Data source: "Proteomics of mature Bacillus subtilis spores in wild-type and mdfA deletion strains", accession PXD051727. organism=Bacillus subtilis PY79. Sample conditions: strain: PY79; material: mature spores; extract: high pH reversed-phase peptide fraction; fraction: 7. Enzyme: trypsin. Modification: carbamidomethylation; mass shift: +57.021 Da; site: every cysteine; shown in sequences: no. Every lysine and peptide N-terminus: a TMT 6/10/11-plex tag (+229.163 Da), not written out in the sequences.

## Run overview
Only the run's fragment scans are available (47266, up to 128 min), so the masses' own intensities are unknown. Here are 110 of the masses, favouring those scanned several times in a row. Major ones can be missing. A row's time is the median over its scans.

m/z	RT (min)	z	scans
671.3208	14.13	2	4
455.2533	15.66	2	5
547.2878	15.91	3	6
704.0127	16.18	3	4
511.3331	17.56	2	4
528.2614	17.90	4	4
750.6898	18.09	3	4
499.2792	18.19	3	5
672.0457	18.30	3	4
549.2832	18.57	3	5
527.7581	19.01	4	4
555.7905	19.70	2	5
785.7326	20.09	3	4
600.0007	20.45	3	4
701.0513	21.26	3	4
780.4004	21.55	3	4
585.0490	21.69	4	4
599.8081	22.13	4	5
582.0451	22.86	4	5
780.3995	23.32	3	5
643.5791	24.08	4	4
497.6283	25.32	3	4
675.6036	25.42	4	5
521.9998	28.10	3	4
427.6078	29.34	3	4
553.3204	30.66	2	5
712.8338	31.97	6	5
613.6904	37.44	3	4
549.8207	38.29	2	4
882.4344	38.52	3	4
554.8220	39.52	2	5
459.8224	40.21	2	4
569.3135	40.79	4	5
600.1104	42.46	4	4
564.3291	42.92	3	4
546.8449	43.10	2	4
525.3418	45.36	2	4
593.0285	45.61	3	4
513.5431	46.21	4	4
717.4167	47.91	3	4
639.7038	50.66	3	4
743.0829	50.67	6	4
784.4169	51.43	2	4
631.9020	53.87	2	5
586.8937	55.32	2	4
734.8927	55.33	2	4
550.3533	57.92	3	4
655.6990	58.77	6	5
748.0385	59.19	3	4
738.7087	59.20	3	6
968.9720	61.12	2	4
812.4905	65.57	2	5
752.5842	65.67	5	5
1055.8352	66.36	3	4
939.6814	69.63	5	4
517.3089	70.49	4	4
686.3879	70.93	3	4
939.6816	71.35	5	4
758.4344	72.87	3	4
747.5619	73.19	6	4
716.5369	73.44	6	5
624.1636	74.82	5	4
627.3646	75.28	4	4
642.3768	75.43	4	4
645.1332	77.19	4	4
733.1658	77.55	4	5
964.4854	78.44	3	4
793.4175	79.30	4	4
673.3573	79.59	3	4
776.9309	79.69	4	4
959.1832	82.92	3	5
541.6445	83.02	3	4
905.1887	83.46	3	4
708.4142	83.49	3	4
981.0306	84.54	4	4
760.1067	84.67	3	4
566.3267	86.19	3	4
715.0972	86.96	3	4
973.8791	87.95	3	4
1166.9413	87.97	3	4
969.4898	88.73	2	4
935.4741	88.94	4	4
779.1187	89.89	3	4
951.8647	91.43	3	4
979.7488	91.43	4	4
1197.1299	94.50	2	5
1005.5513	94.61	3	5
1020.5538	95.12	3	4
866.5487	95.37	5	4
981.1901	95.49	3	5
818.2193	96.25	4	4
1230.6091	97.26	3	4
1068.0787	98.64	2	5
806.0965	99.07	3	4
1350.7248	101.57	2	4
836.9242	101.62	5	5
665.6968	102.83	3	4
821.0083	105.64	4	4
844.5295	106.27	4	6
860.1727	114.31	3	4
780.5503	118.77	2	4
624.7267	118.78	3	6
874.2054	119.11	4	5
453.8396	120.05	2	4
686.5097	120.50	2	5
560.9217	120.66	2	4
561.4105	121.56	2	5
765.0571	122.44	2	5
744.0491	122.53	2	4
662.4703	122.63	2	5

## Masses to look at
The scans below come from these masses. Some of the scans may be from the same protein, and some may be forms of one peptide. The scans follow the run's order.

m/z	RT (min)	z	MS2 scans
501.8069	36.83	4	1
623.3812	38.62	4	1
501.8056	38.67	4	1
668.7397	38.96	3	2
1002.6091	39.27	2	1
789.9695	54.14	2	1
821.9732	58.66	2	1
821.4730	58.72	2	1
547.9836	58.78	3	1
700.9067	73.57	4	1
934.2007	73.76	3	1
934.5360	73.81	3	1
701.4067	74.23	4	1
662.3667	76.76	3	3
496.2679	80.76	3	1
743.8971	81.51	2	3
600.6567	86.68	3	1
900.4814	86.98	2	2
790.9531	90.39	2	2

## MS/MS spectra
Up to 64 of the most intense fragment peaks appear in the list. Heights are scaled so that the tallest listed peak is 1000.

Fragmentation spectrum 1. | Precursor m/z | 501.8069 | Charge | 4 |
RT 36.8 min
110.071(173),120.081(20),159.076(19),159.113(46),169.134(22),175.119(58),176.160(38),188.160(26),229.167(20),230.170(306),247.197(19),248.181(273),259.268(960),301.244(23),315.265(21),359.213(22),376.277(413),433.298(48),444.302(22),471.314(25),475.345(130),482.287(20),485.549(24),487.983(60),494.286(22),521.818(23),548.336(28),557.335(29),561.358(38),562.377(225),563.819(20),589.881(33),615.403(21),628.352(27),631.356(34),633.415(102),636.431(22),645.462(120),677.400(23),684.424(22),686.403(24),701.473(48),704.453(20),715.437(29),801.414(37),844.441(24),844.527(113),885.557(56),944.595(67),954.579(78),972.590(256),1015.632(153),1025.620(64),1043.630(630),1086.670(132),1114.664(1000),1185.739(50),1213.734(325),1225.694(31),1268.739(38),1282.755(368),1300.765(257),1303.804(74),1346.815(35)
Assignments: 159.076 internal-SA, 230.170 intact tag, 376.277 y1, 475.345 y2, 562.377 y3, 615.403 y4-H2O, 633.415 y4, 677.400 b10-H2O^2, 686.403 b10^2, 701.473 b2, 704.453 y5, 885.557 b4, 944.595 a5, 954.579 b5-H2O, 972.590 b5, 1015.632 a6, 1025.620 b6-H2O, 1043.630 b6, 1086.670 a7, 1114.664 b7, 1185.739 a8, 1213.734 b8, 1282.755 b9-H2O, 1300.765 b9
Candidate sequences:
  KNPSSAAVSAASVK | very high, 99%
Source protein: Uncharacterized protein YuzL (yuzL, C0H3R0)

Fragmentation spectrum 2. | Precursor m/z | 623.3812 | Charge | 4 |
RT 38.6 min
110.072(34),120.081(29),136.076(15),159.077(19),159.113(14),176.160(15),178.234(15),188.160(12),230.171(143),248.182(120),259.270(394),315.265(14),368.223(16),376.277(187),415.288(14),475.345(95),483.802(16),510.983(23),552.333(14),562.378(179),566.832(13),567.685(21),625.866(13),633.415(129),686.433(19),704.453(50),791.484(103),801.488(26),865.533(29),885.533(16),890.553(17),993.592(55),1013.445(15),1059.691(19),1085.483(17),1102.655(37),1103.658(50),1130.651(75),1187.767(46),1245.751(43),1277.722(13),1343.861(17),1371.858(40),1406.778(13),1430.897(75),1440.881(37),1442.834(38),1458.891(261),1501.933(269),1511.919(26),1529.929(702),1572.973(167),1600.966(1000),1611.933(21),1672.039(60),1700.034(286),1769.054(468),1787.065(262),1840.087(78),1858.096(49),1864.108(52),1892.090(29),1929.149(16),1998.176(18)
Compared with scan 1, the neutral mass is about 486.30 Da heavier. The peaks in common include that scan's y1, y2, y3, y4 and y5. Shifted by that mass: that scan's b2 to 1187.767 (b4 here), b4 to 1371.858 (b6 here), b5 to 1458.891 (b7 here), b6 to 1529.929 (b8 here), b7 to 1600.966 (b9 here).
Assignments: 159.077 internal-SA, 230.171 intact tag, 376.277 y1, 475.345 y2, 562.378 y3, 633.415 y4, 686.433 b6^2, 704.453 y5, 791.484 y6, 890.553 y7, 1187.767 b4, 1343.861 a6, 1371.858 b6, 1430.897 a7, 1440.881 b7-H2O, 1458.891 b7, 1501.933 a8, 1511.919 b8-H2O, 1529.929 b8, 1572.973 a9, 1600.966 b9, 1672.039 a10, 1700.034 b10, 1769.054 b11-H2O, 1787.065 b11, 1840.087 b12-H2O, 1858.096 b12, 1929.149 b13, 1998.176 b14-H2O
Candidate sequences:
  EKKNPSSAAVSAASVK | very high, 99%
Source protein: Uncharacterized protein YuzL (yuzL, C0H3R0)

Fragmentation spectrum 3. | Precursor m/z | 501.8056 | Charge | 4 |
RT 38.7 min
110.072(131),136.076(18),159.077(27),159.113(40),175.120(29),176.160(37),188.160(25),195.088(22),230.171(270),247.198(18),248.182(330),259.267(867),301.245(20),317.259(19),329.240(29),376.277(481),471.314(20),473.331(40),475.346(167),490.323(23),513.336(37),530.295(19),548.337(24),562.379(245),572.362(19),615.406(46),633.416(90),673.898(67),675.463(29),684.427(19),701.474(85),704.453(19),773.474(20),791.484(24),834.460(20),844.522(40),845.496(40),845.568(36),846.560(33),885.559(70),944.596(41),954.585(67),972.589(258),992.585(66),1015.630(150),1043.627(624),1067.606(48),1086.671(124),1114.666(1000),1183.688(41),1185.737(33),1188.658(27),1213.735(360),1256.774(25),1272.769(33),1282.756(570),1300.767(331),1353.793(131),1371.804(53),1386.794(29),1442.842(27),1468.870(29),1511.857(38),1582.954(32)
The same precursor as scan 1, but 2 min later. Recurring here: that scan's b7, b8, b9, y1, y2, y3, y4 and y5.
Assignments: 159.077 internal-SA, 230.171 intact tag, 376.277 y1, 475.346 y2, 562.379 y3, 615.406 y4-H2O, 633.416 y4, 701.474 b2, 704.453 y5, 773.474 y6-H2O, 791.484 y6, 885.559 b4, 944.596 a5, 954.585 b5-H2O, 972.589 b5, 1015.630 a6, 1043.627 b6, 1086.671 a7, 1114.666 b7, 1185.737 a8, 1213.735 b8, 1272.769 a9, 1282.756 b9-H2O, 1300.767 b9, 1353.793 b10-H2O, 1371.804 b10, 1442.842 b11, 1511.857 b12-H2O
Candidate sequences:
  KNPSSAAVSAASVK | very high, 99%
Source protein: Uncharacterized protein YuzL (yuzL, C0H3R0)

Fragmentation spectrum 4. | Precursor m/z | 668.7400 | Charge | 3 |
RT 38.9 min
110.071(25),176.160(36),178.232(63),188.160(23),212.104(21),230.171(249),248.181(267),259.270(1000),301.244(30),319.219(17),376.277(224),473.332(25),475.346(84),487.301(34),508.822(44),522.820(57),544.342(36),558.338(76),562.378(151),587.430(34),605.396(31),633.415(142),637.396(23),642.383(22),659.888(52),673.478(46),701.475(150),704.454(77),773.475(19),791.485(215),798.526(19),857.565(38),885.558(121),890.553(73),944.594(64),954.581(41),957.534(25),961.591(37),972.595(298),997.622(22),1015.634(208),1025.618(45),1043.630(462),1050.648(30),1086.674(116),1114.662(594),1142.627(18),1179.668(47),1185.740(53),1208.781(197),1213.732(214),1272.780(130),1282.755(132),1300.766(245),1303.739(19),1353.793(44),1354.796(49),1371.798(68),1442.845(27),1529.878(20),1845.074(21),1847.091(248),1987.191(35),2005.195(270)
The same neutral mass as scan 1, in a different charge state, but 2 min later. Shared peaks include that scan's b7, b8, b9, y1, y2, y3, y4 and y5.
Assignments: 212.104 internal-NP, 230.171 intact tag, 376.277 y1, 475.346 y2, 562.378 y3, 587.430 b1, 633.415 y4, 673.478 a2, 701.475 b2, 704.454 y5, 773.475 y6-H2O, 791.485 y6, 798.526 b3, 857.565 a4, 885.558 b4, 890.553 y7, 944.594 a5, 954.581 b5-H2O, 961.591 y8, 972.595 b5, 1015.634 a6, 1025.618 b6-H2O, 1043.630 b6, 1086.674 a7, 1114.662 b7, 1185.740 a8, 1213.732 b8, 1272.780 a9, 1282.755 b9-H2O, 1300.766 b9, 1303.739 y12, 1353.793 b10-H2O, 1354.796 b10-H2O 13C, 1371.798 b10, 1442.845 b11, 1529.878 b12
Candidate sequences:
  KNPSSAAVSAASVK | very high, 99%
Source protein: Uncharacterized protein YuzL (yuzL, C0H3R0)

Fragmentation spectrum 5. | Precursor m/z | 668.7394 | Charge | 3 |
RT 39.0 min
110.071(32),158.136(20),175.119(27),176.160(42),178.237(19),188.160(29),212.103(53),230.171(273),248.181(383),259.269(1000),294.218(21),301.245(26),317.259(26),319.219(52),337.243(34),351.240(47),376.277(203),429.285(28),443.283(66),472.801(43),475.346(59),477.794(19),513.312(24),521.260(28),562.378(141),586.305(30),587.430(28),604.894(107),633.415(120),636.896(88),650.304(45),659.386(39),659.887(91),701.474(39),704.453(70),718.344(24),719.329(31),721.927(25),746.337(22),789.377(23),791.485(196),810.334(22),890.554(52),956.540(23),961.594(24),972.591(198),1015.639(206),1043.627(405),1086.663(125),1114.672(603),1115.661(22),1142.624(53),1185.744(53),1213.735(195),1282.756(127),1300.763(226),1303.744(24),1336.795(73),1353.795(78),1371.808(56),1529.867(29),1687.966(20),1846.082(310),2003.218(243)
The same precursor as scan 4 and at about the same time. The peaks in common include scan 4's y2, y3, y4, y5, y6, y7, y8 and y12.
Assignments: 212.103 internal-NP, 230.171 intact tag, 294.218 b1^2, 351.240 b2^2, 376.277 y1, 443.283 b4^2, 475.346 y2, 477.794 b5-H2O^2, 513.312 b6-H2O^2, 562.378 y3, 587.430 b1, 633.415 y4, 701.474 b2, 704.453 y5, 721.927 b11^2, 791.485 y6, 890.554 y7, 961.594 y8, 972.591 b5, 1015.639 a6, 1043.627 b6, 1114.672 b7, 1185.744 a8, 1213.735 b8, 1282.756 b9-H2O, 1300.763 b9, 1303.744 y12, 1353.795 b10-H2O, 1371.808 b10, 1529.867 b12
Candidate sequences:
  KNPSSAAVSAASVK | very high, 99%
Source protein: Uncharacterized protein YuzL (yuzL, C0H3R0)

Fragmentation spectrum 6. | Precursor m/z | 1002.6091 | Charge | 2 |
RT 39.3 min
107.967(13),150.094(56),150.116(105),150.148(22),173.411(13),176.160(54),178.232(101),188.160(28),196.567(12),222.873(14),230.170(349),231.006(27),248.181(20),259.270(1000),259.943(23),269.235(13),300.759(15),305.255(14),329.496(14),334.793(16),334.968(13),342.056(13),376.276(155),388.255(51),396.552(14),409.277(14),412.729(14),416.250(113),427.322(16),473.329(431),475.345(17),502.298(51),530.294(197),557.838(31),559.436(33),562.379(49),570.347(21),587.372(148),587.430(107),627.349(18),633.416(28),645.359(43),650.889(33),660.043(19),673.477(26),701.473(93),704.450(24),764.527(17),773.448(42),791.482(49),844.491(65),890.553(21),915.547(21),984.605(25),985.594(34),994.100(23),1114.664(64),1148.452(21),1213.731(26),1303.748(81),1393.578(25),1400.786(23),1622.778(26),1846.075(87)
Same neutral mass as scan 1, in a different charge state, but 2 min later. The peaks in common include that scan's b2, b7, b8, y1, y2, y3, y4 and y5.
Assignments: 230.170 intact tag, 376.276 y1, 475.345 y2, 557.838 b7^2, 559.436 a1, 562.379 y3, 587.430 b1, 633.416 y4, 650.889 b9^2, 673.477 a2, 701.473 b2, 704.450 y5, 791.482 y6, 890.553 y7, 994.100 p-NH3^2, 1114.664 b7, 1213.731 b8, 1303.748 y12
Candidate sequences:
  KNPSSAAVSAASVK | very high, 99%
Source protein: Uncharacterized protein YuzL (yuzL, C0H3R0)

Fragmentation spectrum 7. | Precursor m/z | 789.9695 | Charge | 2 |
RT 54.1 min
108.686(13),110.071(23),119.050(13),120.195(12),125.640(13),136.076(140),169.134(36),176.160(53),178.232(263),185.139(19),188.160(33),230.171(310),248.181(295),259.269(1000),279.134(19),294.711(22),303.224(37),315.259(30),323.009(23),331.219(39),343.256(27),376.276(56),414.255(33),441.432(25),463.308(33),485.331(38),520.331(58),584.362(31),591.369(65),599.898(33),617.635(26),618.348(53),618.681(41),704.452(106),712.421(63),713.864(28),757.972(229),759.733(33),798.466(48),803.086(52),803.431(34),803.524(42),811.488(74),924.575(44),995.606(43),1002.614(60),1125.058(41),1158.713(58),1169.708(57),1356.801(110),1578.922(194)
Assignments: 230.171 intact tag, 303.224 a1, 331.219 b1, 376.276 y1, 414.255 b2-CH4SO, 463.308 y2, 520.331 y3, 584.362 b4-CH4SO, 591.369 y4, 704.452 y5, 712.421 b5-CH4SO, 757.972 p-CH4SO^2, 803.524 y6, 811.488 b6-CH4SO, 924.575 b7-CH4SO, 995.606 b8-CH4SO, 1002.614 y8
Candidate sequences:
  TM[Oxidation]VAQVLAGSK | high, 90%
Source protein: ATP-dependent DNA helicase RecQ (recQ, O34748)

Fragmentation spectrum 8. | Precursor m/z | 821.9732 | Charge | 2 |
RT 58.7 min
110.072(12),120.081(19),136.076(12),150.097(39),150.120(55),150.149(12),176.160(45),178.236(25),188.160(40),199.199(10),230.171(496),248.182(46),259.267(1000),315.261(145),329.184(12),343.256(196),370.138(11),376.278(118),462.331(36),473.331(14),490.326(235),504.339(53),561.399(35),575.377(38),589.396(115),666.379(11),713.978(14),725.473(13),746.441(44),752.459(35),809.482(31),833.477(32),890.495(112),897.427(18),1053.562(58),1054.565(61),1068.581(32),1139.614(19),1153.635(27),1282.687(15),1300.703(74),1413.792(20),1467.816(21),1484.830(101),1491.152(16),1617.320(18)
Assignments: 120.081 immonium F, 136.076 immonium Y, 230.171 intact tag, 315.261 a1, 343.256 b1, 376.278 y1, 462.331 a2, 490.326 b2, 504.339 y2, 561.399 a3, 575.377 y3, 589.396 b3, 746.441 y5, 752.459 b4, 809.482 b5, 833.477 y6, 890.495 y7, 1053.562 y8, 1054.565 y8 13C
Candidate sequences:
  IFVYGSGNAQK with an M+1 precursor | very high, 99%
Source protein: HTH-type transcriptional regulator GlvR (glvR, P54717)

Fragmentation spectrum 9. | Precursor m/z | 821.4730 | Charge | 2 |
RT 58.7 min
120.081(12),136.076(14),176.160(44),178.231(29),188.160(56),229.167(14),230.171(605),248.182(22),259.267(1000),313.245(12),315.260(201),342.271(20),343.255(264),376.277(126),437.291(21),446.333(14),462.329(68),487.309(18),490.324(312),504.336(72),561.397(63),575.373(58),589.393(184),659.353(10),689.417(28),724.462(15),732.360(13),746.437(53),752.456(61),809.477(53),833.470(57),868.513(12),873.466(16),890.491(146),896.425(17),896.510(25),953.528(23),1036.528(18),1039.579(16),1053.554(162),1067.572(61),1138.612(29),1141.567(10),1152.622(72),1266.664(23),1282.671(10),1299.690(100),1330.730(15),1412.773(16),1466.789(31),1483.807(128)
Assignments: 120.081 immonium F, 136.076 immonium Y, 230.171 intact tag, 315.260 a1, 343.255 b1, 376.277 y1, 462.329 a2, 487.309 y2-NH3, 490.324 b2, 504.336 y2, 561.397 a3, 575.373 y3, 589.393 b3, 689.417 y4, 724.462 a4, 746.437 y5, 752.456 b4, 809.477 b5, 833.470 y6, 868.513 a6, 873.466 y7-NH3, 890.491 y7, 896.510 b6, 953.528 b7, 1036.528 y8-NH3, 1039.579 a8, 1053.554 y8, 1067.572 b8, 1138.612 b9, 1152.622 y9, 1266.664 b10, 1282.671 y10-NH3, 1299.690 y10
Candidate sequences:
  IFVYGSGNAQK | very high, 99%
Source protein: HTH-type transcriptional regulator GlvR (glvR, P54717)

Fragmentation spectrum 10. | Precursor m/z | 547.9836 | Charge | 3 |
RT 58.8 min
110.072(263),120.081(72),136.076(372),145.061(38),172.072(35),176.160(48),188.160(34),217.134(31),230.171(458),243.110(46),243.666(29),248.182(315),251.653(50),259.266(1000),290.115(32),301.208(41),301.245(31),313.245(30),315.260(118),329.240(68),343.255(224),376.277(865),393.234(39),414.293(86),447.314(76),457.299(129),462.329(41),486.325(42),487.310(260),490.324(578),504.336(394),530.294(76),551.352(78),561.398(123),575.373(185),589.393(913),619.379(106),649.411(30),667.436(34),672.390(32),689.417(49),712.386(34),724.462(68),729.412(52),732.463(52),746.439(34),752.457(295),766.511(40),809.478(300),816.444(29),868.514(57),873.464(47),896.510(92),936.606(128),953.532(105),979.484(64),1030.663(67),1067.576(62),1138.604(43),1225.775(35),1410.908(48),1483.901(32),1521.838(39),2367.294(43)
The same neutral mass as scan 9, at another charge and at about the same time. Recurring here: that scan's b7, b8, b9, y1, y2, y3, y4 and y5.
Assignments: 120.081 immonium F, 136.076 immonium Y, 145.061 internal-GS, 172.072 internal-GN, 230.171 intact tag, 243.110 internal-GNA, 315.260 a1, 343.255 b1, 376.277 y1, 462.329 a2, 486.325 y2-H2O, 487.310 y2-NH3, 490.324 b2, 504.336 y2, 561.398 a3, 575.373 y3, 589.393 b3, 672.390 y4-NH3, 689.417 y4, 724.462 a4, 729.412 y5-NH3, 746.439 y5, 752.457 b4, 809.478 b5, 816.444 y6-NH3, 868.514 a6, 873.464 y7-NH3, 896.510 b6, 953.532 b7, 1067.576 b8, 1138.604 b9
Candidate sequences:
  IFVYGSGNAQK | very high, 99%
Source protein: HTH-type transcriptional regulator GlvR (glvR, P54717)

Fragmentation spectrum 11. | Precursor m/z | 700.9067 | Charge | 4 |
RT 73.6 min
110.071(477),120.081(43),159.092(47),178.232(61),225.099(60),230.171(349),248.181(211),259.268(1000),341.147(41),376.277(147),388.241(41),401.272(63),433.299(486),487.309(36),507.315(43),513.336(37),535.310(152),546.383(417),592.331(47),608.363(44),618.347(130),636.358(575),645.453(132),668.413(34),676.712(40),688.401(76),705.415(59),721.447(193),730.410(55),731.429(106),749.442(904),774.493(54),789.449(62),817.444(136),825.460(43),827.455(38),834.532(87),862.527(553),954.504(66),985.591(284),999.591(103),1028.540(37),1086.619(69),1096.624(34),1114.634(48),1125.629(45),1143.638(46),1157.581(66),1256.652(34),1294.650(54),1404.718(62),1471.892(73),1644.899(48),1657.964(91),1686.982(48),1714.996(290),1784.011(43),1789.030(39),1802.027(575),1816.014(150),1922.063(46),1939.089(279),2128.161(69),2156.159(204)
Assignments: 110.071 immonium H, 120.081 immonium F, 159.092 immonium W, 225.099 internal-HS, 230.171 intact tag, 341.147 internal-EPN, 376.277 y1, 388.241 b2, 433.299 y2, 487.309 internal-KE, 507.315 a3, 535.310 b3, 546.383 y3, 608.363 a4, 618.347 b4-H2O, 636.358 b4, 645.453 y4, 688.401 internal-SGWK, 721.447 a5, 730.410 internal-GWKE, 731.429 b5-H2O, 749.442 b5, 774.493 y5, 834.532 a6, 862.527 b6, 985.591 y7, 999.591 b7, 1086.619 b8, 1096.624 y8-H2O, 1114.634 y8, 1125.629 b9-H2O, 1143.638 b9, 1471.892 y9, 1657.964 y10, 1686.982 b11, 1714.996 y11, 1784.011 y12-H2O, 1802.027 y12, 1816.014 b12, 1922.063 y13-NH3, 1939.089 y13, 2128.161 a15, 2156.159 b15
Candidate sequences:
  TGFTLIHSGWKEPNEVIGK | very high, 99%
Source protein: Uncharacterized protein YndB (yndB, O31806)

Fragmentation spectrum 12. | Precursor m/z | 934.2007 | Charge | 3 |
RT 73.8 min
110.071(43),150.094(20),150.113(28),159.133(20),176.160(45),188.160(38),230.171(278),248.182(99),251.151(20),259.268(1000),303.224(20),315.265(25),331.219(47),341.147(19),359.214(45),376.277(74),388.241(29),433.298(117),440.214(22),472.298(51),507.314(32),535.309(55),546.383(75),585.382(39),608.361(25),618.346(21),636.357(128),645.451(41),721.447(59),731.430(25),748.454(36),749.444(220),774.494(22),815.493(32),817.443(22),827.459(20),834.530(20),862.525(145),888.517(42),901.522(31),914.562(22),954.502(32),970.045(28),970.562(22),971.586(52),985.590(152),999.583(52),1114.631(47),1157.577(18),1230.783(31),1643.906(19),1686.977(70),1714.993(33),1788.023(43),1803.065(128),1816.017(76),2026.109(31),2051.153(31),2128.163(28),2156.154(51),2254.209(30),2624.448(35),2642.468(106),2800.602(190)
The same neutral mass as scan 11, at another charge and at about the same time. Shared peaks include scan 11's y1, y2, y3, y4, y5, y7, y8 and y11.
Assignments: 110.071 immonium H, 230.171 intact tag, 303.224 a1, 331.219 b1, 341.147 internal-EPN, 376.277 y1, 388.241 b2, 433.298 y2, 440.214 internal-PNEV, 507.314 a3, 535.309 b3, 546.383 y3, 608.361 a4, 618.346 b4-H2O, 636.357 b4, 645.451 y4, 721.447 a5, 731.430 b5-H2O, 749.444 b5, 774.494 y5, 834.530 a6, 862.525 b6, 901.522 y12^2, 970.045 y13^2, 971.586 a7, 985.590 y7, 999.583 b7, 1114.631 y8, 1686.977 b11, 1714.993 y11, 1788.023 a12, 1816.017 b12, 2128.163 a15, 2156.154 b15, 2800.602 p
Candidate sequences:
  TGFTLIHSGWKEPNEVIGK | very high, 99%
Source protein: Uncharacterized protein YndB (yndB, O31806)

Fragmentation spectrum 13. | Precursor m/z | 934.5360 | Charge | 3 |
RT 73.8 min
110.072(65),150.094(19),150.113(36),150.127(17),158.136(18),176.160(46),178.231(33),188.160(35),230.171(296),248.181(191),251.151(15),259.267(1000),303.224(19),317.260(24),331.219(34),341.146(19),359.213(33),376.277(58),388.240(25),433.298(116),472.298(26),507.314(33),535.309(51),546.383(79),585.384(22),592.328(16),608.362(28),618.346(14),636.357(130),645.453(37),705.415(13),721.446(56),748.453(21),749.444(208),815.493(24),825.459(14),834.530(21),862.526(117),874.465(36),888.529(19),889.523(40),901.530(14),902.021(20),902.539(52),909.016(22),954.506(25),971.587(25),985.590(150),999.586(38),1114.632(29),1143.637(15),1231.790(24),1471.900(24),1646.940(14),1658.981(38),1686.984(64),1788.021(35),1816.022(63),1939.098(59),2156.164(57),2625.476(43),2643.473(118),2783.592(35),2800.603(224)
Assignments: 110.072 immonium H, 230.171 intact tag, 303.224 a1, 331.219 b1, 341.146 internal-EPN, 376.277 y1, 388.240 b2, 433.298 y2, 507.314 a3, 535.309 b3, 546.383 y3, 608.362 a4, 618.346 b4-H2O, 636.357 b4, 645.453 y4, 721.446 a5, 749.444 b5, 834.530 a6, 862.526 b6, 971.587 a7, 985.590 y7, 999.586 b7, 1114.632 y8, 1143.637 b9, 1471.900 y9, 1658.981 a11, 1686.984 b11, 1788.021 a12, 1816.022 b12, 1939.098 y13, 2156.164 b15, 2800.603 p
Candidate sequences:
  TGFTLIHSGWKEPNEVIGK with an M+1 precursor | very high, 99%
Source protein: Uncharacterized protein YndB (yndB, O31806)

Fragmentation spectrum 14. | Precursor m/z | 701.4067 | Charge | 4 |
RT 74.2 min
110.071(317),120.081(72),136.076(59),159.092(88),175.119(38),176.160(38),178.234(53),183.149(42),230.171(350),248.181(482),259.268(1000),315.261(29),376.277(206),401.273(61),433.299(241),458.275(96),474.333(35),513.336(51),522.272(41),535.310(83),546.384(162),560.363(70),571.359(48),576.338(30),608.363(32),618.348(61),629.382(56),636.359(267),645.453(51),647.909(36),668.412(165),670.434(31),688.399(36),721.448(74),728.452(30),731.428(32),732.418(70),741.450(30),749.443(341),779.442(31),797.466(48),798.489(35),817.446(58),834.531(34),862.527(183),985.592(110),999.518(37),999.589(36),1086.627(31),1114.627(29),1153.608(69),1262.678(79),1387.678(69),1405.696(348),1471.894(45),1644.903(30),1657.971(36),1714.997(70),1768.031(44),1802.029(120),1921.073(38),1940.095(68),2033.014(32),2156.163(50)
Assignments: 110.071 immonium H, 120.081 immonium F, 159.092 immonium W, 230.171 intact tag, 376.277 y1, 433.299 y2, 535.310 b3, 546.384 y3, 608.363 a4, 618.348 b4-H2O, 636.359 b4, 645.453 y4, 688.399 internal-SGWK, 721.448 a5, 731.428 b5-H2O, 749.443 b5, 834.531 a6, 862.527 b6, 985.592 y7, 999.589 b7, 1086.627 b8, 1114.627 y8, 1471.894 y9, 1657.971 y10, 1714.997 y11, 1802.029 y12, 1921.073 y13-H2O, 2156.163 b15
Candidate sequences:
  TGFTLIHSGWKEPNEVIGK with an M+2 precursor | very high, 99%
Source protein: Uncharacterized protein YndB (yndB, O31806)

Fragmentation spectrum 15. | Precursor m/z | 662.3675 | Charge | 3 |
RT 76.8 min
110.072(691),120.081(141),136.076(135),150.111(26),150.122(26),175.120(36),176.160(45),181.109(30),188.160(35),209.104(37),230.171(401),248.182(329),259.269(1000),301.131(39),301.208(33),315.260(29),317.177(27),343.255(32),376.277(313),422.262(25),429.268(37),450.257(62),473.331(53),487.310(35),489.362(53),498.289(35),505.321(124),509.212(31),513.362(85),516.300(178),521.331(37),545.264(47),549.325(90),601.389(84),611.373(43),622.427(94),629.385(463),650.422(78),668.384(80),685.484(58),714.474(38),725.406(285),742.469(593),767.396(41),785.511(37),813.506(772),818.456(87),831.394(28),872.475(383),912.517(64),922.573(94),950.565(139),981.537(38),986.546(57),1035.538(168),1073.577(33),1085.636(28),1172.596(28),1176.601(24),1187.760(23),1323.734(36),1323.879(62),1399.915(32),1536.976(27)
Assignments: 110.072 immonium H, 120.081 immonium F, 136.076 immonium Y, 181.109 internal-AH-CO, 209.104 internal-AH, 230.171 intact tag, 301.131 internal-HY, 301.208 b1, 376.277 y1, 429.268 b2, 487.310 y2-H2O, 498.289 b3-H2O, 505.321 y2, 516.300 b3, 601.389 a4, 611.373 b4-H2O, 629.385 b4, 668.384 y3, 714.474 a5, 725.406 y4, 742.469 b5, 785.511 a6, 813.506 b6, 872.475 y5, 922.573 a7, 950.565 b7, 1035.538 y6, 1172.596 y7
Candidate sequences:
  AQSLLAHYFGYEK | very high, 99%
Source protein: ATP-dependent DNA helicase RecQ (recQ, O34748)

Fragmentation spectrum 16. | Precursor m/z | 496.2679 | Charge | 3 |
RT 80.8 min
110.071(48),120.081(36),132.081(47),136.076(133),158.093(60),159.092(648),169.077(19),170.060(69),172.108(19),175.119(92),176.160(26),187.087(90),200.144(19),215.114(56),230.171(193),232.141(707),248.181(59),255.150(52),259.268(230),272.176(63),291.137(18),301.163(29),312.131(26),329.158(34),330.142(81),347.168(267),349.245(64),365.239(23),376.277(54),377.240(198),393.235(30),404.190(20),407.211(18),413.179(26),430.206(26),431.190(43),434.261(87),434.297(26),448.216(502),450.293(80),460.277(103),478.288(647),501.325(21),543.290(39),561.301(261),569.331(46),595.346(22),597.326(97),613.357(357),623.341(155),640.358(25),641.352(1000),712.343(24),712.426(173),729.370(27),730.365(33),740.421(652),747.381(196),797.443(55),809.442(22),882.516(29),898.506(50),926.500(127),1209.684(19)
Assignments: 120.081 immonium F, 136.076 immonium Y, 158.093 y1-NH3, 159.092 immonium W, 175.119 y1, 215.114 y2-NH3, 230.171 intact tag, 232.141 y2, 329.158 y3-H2O, 330.142 y3-NH3, 347.168 y3, 349.245 a1, 377.240 b1, 430.206 y4-H2O, 431.190 y4-NH3, 448.216 y4, 450.293 a2, 460.277 b2-H2O, 478.288 b2, 543.290 y5-H2O, 561.301 y5, 613.357 a3, 623.341 b3-H2O, 641.352 b3, 712.426 a4, 729.370 y6-H2O, 740.421 b4, 747.381 y6, 898.506 a5, 926.500 b5
Candidate sequences:
  FTYVWLTN[Deamidated]GR | very high, 99%
Source protein: Transporter (B4122_2914, A0AAP1H8M8)

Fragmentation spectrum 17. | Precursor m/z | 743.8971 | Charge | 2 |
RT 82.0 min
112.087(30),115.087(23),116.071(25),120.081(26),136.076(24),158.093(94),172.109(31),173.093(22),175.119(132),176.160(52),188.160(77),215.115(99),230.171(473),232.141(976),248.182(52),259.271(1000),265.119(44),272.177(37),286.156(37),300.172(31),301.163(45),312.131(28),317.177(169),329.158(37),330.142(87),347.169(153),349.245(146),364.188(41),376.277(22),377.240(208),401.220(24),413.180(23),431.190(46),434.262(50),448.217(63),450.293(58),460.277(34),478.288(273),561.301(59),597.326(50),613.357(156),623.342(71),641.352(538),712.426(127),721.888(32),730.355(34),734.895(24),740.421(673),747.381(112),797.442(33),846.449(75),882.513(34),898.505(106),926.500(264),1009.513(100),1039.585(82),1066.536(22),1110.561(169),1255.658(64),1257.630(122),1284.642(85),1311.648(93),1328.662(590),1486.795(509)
Same neutral mass as scan 16, in a different charge state. Recurring here: scan 16's b4, b5, y1, y2, y3, y4, y5 and y6.
Assignments: 112.087 immonium R-NH3, 120.081 immonium F, 136.076 immonium Y, 158.093 y1-NH3, 175.119 y1, 215.115 y2-NH3, 230.171 intact tag, 232.141 y2, 265.119 internal-TY, 272.177 internal-WL-CO, 286.156 internal-VW, 300.172 internal-WL, 329.158 y3-H2O, 330.142 y3-NH3, 347.169 y3, 349.245 a1, 364.188 internal-TYV, 377.240 b1, 401.220 internal-WLT, 431.190 y4-NH3, 448.217 y4, 450.293 a2, 460.277 b2-H2O, 478.288 b2, 561.301 y5, 613.357 a3, 623.342 b3-H2O, 641.352 b3, 712.426 a4, 730.355 y6-NH3, 734.895 p-H2O^2, 740.421 b4, 747.381 y6, 846.449 y7, 898.505 a5, 926.500 b5, 1009.513 y8, 1039.585 b6, 1110.561 y9, 1255.658 b8, 1486.795 p
Candidate sequences:
  FTYVWLTN[Deamidated]GR | very high, 99%
Source protein: Transporter (B4122_2914, A0AAP1H8M8)

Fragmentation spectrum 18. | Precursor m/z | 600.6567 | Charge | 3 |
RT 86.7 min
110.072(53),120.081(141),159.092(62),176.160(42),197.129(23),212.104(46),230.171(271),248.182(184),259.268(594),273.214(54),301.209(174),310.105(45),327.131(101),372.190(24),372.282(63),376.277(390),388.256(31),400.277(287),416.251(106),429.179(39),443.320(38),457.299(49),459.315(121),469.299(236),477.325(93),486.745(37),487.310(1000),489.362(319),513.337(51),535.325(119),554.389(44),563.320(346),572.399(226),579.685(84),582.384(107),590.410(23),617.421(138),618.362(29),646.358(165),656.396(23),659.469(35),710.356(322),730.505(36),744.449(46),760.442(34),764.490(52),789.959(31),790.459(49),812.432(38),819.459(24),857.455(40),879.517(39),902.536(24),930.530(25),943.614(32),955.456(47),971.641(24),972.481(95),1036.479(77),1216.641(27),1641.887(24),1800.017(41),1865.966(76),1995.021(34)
Assignments: 120.081 immonium F, 159.092 immonium W, 230.171 intact tag, 327.131 internal-PND, 376.277 y1, 388.256 a1, 416.251 b1, 489.362 y2, 535.325 a2, 563.320 b2, 617.421 y3, 646.358 b3-CH4SO, 710.356 b3, 764.490 y4, 857.455 b5-CH4SO, 879.517 y5, 972.481 b6-CH4SO, 1036.479 b6
Candidate sequences:
  WFM[Oxidation]PNDFQLK | very high, 99%
Source protein: Uncharacterized protein YndB (yndB, O31806)

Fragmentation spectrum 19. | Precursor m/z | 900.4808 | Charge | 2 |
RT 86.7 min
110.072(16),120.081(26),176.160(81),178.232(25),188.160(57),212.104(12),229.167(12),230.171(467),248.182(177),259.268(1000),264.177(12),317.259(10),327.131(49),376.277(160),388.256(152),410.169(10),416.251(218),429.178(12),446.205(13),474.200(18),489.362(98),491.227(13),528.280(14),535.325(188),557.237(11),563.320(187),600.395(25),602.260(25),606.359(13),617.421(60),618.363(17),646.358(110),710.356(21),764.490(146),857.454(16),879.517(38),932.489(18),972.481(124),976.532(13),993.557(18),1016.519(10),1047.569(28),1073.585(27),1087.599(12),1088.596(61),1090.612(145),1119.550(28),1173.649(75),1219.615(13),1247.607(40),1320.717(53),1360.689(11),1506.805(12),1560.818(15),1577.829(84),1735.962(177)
Same neutral mass as scan 18, in a different charge state and at about the same time. The peaks in common include scan 18's b1, b2, b3, y1, y2, y3, y4 and y5.
Assignments: 120.081 immonium F, 230.171 intact tag, 327.131 internal-PND, 376.277 y1, 388.256 a1, 416.251 b1, 474.200 internal-PNDF, 489.362 y2, 535.325 a2, 563.320 b2, 600.395 y3-NH3, 602.260 internal-PNDFQ, 617.421 y3, 646.358 b3-CH4SO, 710.356 b3, 764.490 y4, 857.454 b5-CH4SO, 879.517 y5, 972.481 b6-CH4SO, 976.532 y6-NH3, 993.557 y6, 1073.585 y7-NH3, 1090.612 y7, 1119.550 b7-CH4SO, 1173.649 y8-CH4SO, 1247.607 b8-CH4SO, 1320.717 y9-CH4SO, 1360.689 b9-CH4SO
Candidate sequences:
  WFM[Oxidation]PNDFQLK | very high, 99%
Source protein: Uncharacterized protein YndB (yndB, O31806)

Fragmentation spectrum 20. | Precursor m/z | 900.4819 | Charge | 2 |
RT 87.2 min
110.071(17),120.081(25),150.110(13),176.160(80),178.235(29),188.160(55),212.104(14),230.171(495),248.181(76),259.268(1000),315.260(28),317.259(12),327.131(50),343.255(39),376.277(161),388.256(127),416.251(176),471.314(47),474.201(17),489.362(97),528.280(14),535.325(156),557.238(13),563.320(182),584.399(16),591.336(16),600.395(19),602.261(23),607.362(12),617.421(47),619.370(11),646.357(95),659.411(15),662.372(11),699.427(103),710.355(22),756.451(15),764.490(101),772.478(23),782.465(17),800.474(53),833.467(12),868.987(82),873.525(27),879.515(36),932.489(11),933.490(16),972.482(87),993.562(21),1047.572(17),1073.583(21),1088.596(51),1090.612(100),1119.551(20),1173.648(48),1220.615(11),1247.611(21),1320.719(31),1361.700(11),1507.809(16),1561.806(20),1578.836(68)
The same neutral mass as scan 18, in a different charge state. Shared peaks include scan 18's b1, b2, b3, y1, y2, y3, y4 and y5.
Assignments: 120.081 immonium F, 230.171 intact tag, 327.131 internal-PND, 376.277 y1, 388.256 a1, 416.251 b1, 474.201 internal-PNDF, 489.362 y2, 535.325 a2, 563.320 b2, 600.395 y3-NH3, 602.261 internal-PNDFQ, 617.421 y3, 646.357 b3-CH4SO, 710.355 b3, 764.490 y4, 879.515 y5, 972.482 b6-CH4SO, 993.562 y6, 1073.583 y7-NH3, 1090.612 y7, 1119.551 b7-CH4SO, 1173.648 y8-CH4SO, 1220.615 y8-NH3, 1247.611 b8-CH4SO, 1320.719 y9-CH4SO
Candidate sequences:
  WFM[Oxidation]PNDFQLK | very high, 99%
Source protein: Uncharacterized protein YndB (yndB, O31806)

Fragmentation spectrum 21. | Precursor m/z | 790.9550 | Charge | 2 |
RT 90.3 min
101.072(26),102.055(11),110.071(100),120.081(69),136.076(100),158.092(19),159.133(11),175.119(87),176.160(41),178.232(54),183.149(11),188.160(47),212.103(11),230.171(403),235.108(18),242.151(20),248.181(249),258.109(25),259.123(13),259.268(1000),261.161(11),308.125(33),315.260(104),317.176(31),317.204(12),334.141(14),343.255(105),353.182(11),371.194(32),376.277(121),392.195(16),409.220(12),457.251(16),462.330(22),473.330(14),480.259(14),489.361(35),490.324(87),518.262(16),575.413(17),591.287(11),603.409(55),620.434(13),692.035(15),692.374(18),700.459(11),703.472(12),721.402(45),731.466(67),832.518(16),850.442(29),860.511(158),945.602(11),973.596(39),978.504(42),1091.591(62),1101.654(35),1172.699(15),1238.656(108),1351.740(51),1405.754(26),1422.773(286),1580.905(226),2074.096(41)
Assignments: 101.072 immonium Q, 102.055 immonium E, 120.081 immonium F, 136.076 immonium Y, 158.092 y1-NH3, 175.119 y1, 230.171 intact tag, 315.260 a1, 343.255 b1, 353.182 internal-LQE-H2O, 371.194 internal-LQE, 392.195 y3-NH3, 409.220 y3, 462.330 a2, 480.259 y4, 490.324 b2, 518.262 internal-FLQE, 575.413 a3, 591.287 y5-NH3, 603.409 b3, 703.472 a4, 721.402 y6, 731.466 b4, 832.518 a5, 850.442 y7, 860.511 b5, 945.602 a6, 973.596 b6, 978.504 y8, 1091.591 y9, 1101.654 b7, 1172.699 b8, 1238.656 y10, 1580.905 p
Candidate sequences:
  LFLQEIQAYAR | very high, 99%
Source protein: ATP-dependent DNA helicase RecQ (recQ, O34748)

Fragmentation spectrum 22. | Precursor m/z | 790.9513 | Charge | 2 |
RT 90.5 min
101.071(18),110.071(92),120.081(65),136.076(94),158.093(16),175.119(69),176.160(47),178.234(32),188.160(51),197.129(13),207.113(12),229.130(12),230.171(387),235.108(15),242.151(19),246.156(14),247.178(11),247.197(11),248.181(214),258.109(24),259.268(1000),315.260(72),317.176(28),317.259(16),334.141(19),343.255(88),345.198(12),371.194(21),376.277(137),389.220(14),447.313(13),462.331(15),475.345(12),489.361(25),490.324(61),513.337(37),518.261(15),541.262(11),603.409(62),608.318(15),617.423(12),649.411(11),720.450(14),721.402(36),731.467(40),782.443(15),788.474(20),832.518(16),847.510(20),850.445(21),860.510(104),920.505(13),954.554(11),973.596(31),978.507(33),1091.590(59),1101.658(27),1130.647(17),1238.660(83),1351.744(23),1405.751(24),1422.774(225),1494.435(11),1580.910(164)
Same precursor as scan 21 and at about the same time. Recurring here: scan 21's b6, b7, y1, y6, y7, y8, y9 and y10.
Assignments: 101.071 immonium Q, 120.081 immonium F, 136.076 immonium Y, 158.093 y1-NH3, 175.119 y1, 229.130 y2-NH3, 230.171 intact tag, 246.156 y2, 315.260 a1, 343.255 b1, 371.194 internal-LQE, 389.220 internal-FLQ, 462.331 a2, 490.324 b2, 518.261 internal-FLQE, 603.409 b3, 608.318 y5, 721.402 y6, 731.467 b4, 782.443 p-NH3^2, 832.518 a5, 850.445 y7, 860.510 b5, 973.596 b6, 978.507 y8, 1091.590 y9, 1101.658 b7, 1238.660 y10, 1580.910 p
Candidate sequences:
  LFLQEIQAYAR | very high, 99%
Source protein: ATP-dependent DNA helicase RecQ (recQ, O34748)

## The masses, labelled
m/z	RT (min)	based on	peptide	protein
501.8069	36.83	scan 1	KNPSSAAVSAASVK	yuzL
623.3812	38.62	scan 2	EKKNPSSAAVSAASVK	yuzL
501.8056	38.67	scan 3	KNPSSAAVSAASVK	yuzL
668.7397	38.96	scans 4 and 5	KNPSSAAVSAASVK	yuzL
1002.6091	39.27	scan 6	KNPSSAAVSAASVK	yuzL
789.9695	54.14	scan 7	TM[Oxidation]VAQVLAGSK	recQ
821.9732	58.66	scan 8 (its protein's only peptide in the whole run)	IFVYGSGNAQK with an M+1 precursor	glvR (rests on one peptide)
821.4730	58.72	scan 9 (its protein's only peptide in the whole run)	IFVYGSGNAQK	glvR (rests on one peptide)
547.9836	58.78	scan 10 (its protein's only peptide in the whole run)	IFVYGSGNAQK	glvR (rests on one peptide)
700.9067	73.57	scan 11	TGFTLIHSGWKEPNEVIGK	yndB
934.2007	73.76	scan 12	TGFTLIHSGWKEPNEVIGK	yndB
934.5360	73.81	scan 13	TGFTLIHSGWKEPNEVIGK with an M+1 precursor	yndB
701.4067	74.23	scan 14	TGFTLIHSGWKEPNEVIGK with an M+2 precursor	yndB
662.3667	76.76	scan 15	AQSLLAHYFGYEK	recQ
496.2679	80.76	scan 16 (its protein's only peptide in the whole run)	FTYVWLTN[Deamidated]GR	Transporter (A0AAP1H8M8) (rests on one peptide)
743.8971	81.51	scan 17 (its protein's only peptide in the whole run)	FTYVWLTN[Deamidated]GR	Transporter (A0AAP1H8M8) (rests on one peptide)
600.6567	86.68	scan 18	WFM[Oxidation]PNDFQLK	yndB
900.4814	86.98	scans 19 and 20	WFM[Oxidation]PNDFQLK	yndB
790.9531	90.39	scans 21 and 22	LFLQEIQAYAR	recQ

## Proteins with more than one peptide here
- Scans 1, 2, 3, 4, 5 and 6: 2 peptides of Uncharacterized protein YuzL (yuzL, C0H3R0). These scans cover residues 4-19 of its 48 residues.
- Scans 7, 15, 21 and 22: 3 peptides of ATP-dependent DNA helicase RecQ (recQ, O34748). These scans cover residues 5-17, 427-437 and 578-588 of its 591 residues.
- Scans 11, 12, 13, 14, 18, 19 and 20: 2 peptides of Uncharacterized protein YndB (yndB, O31806). These scans cover residues 38-47 and 96-114 of its 144 residues.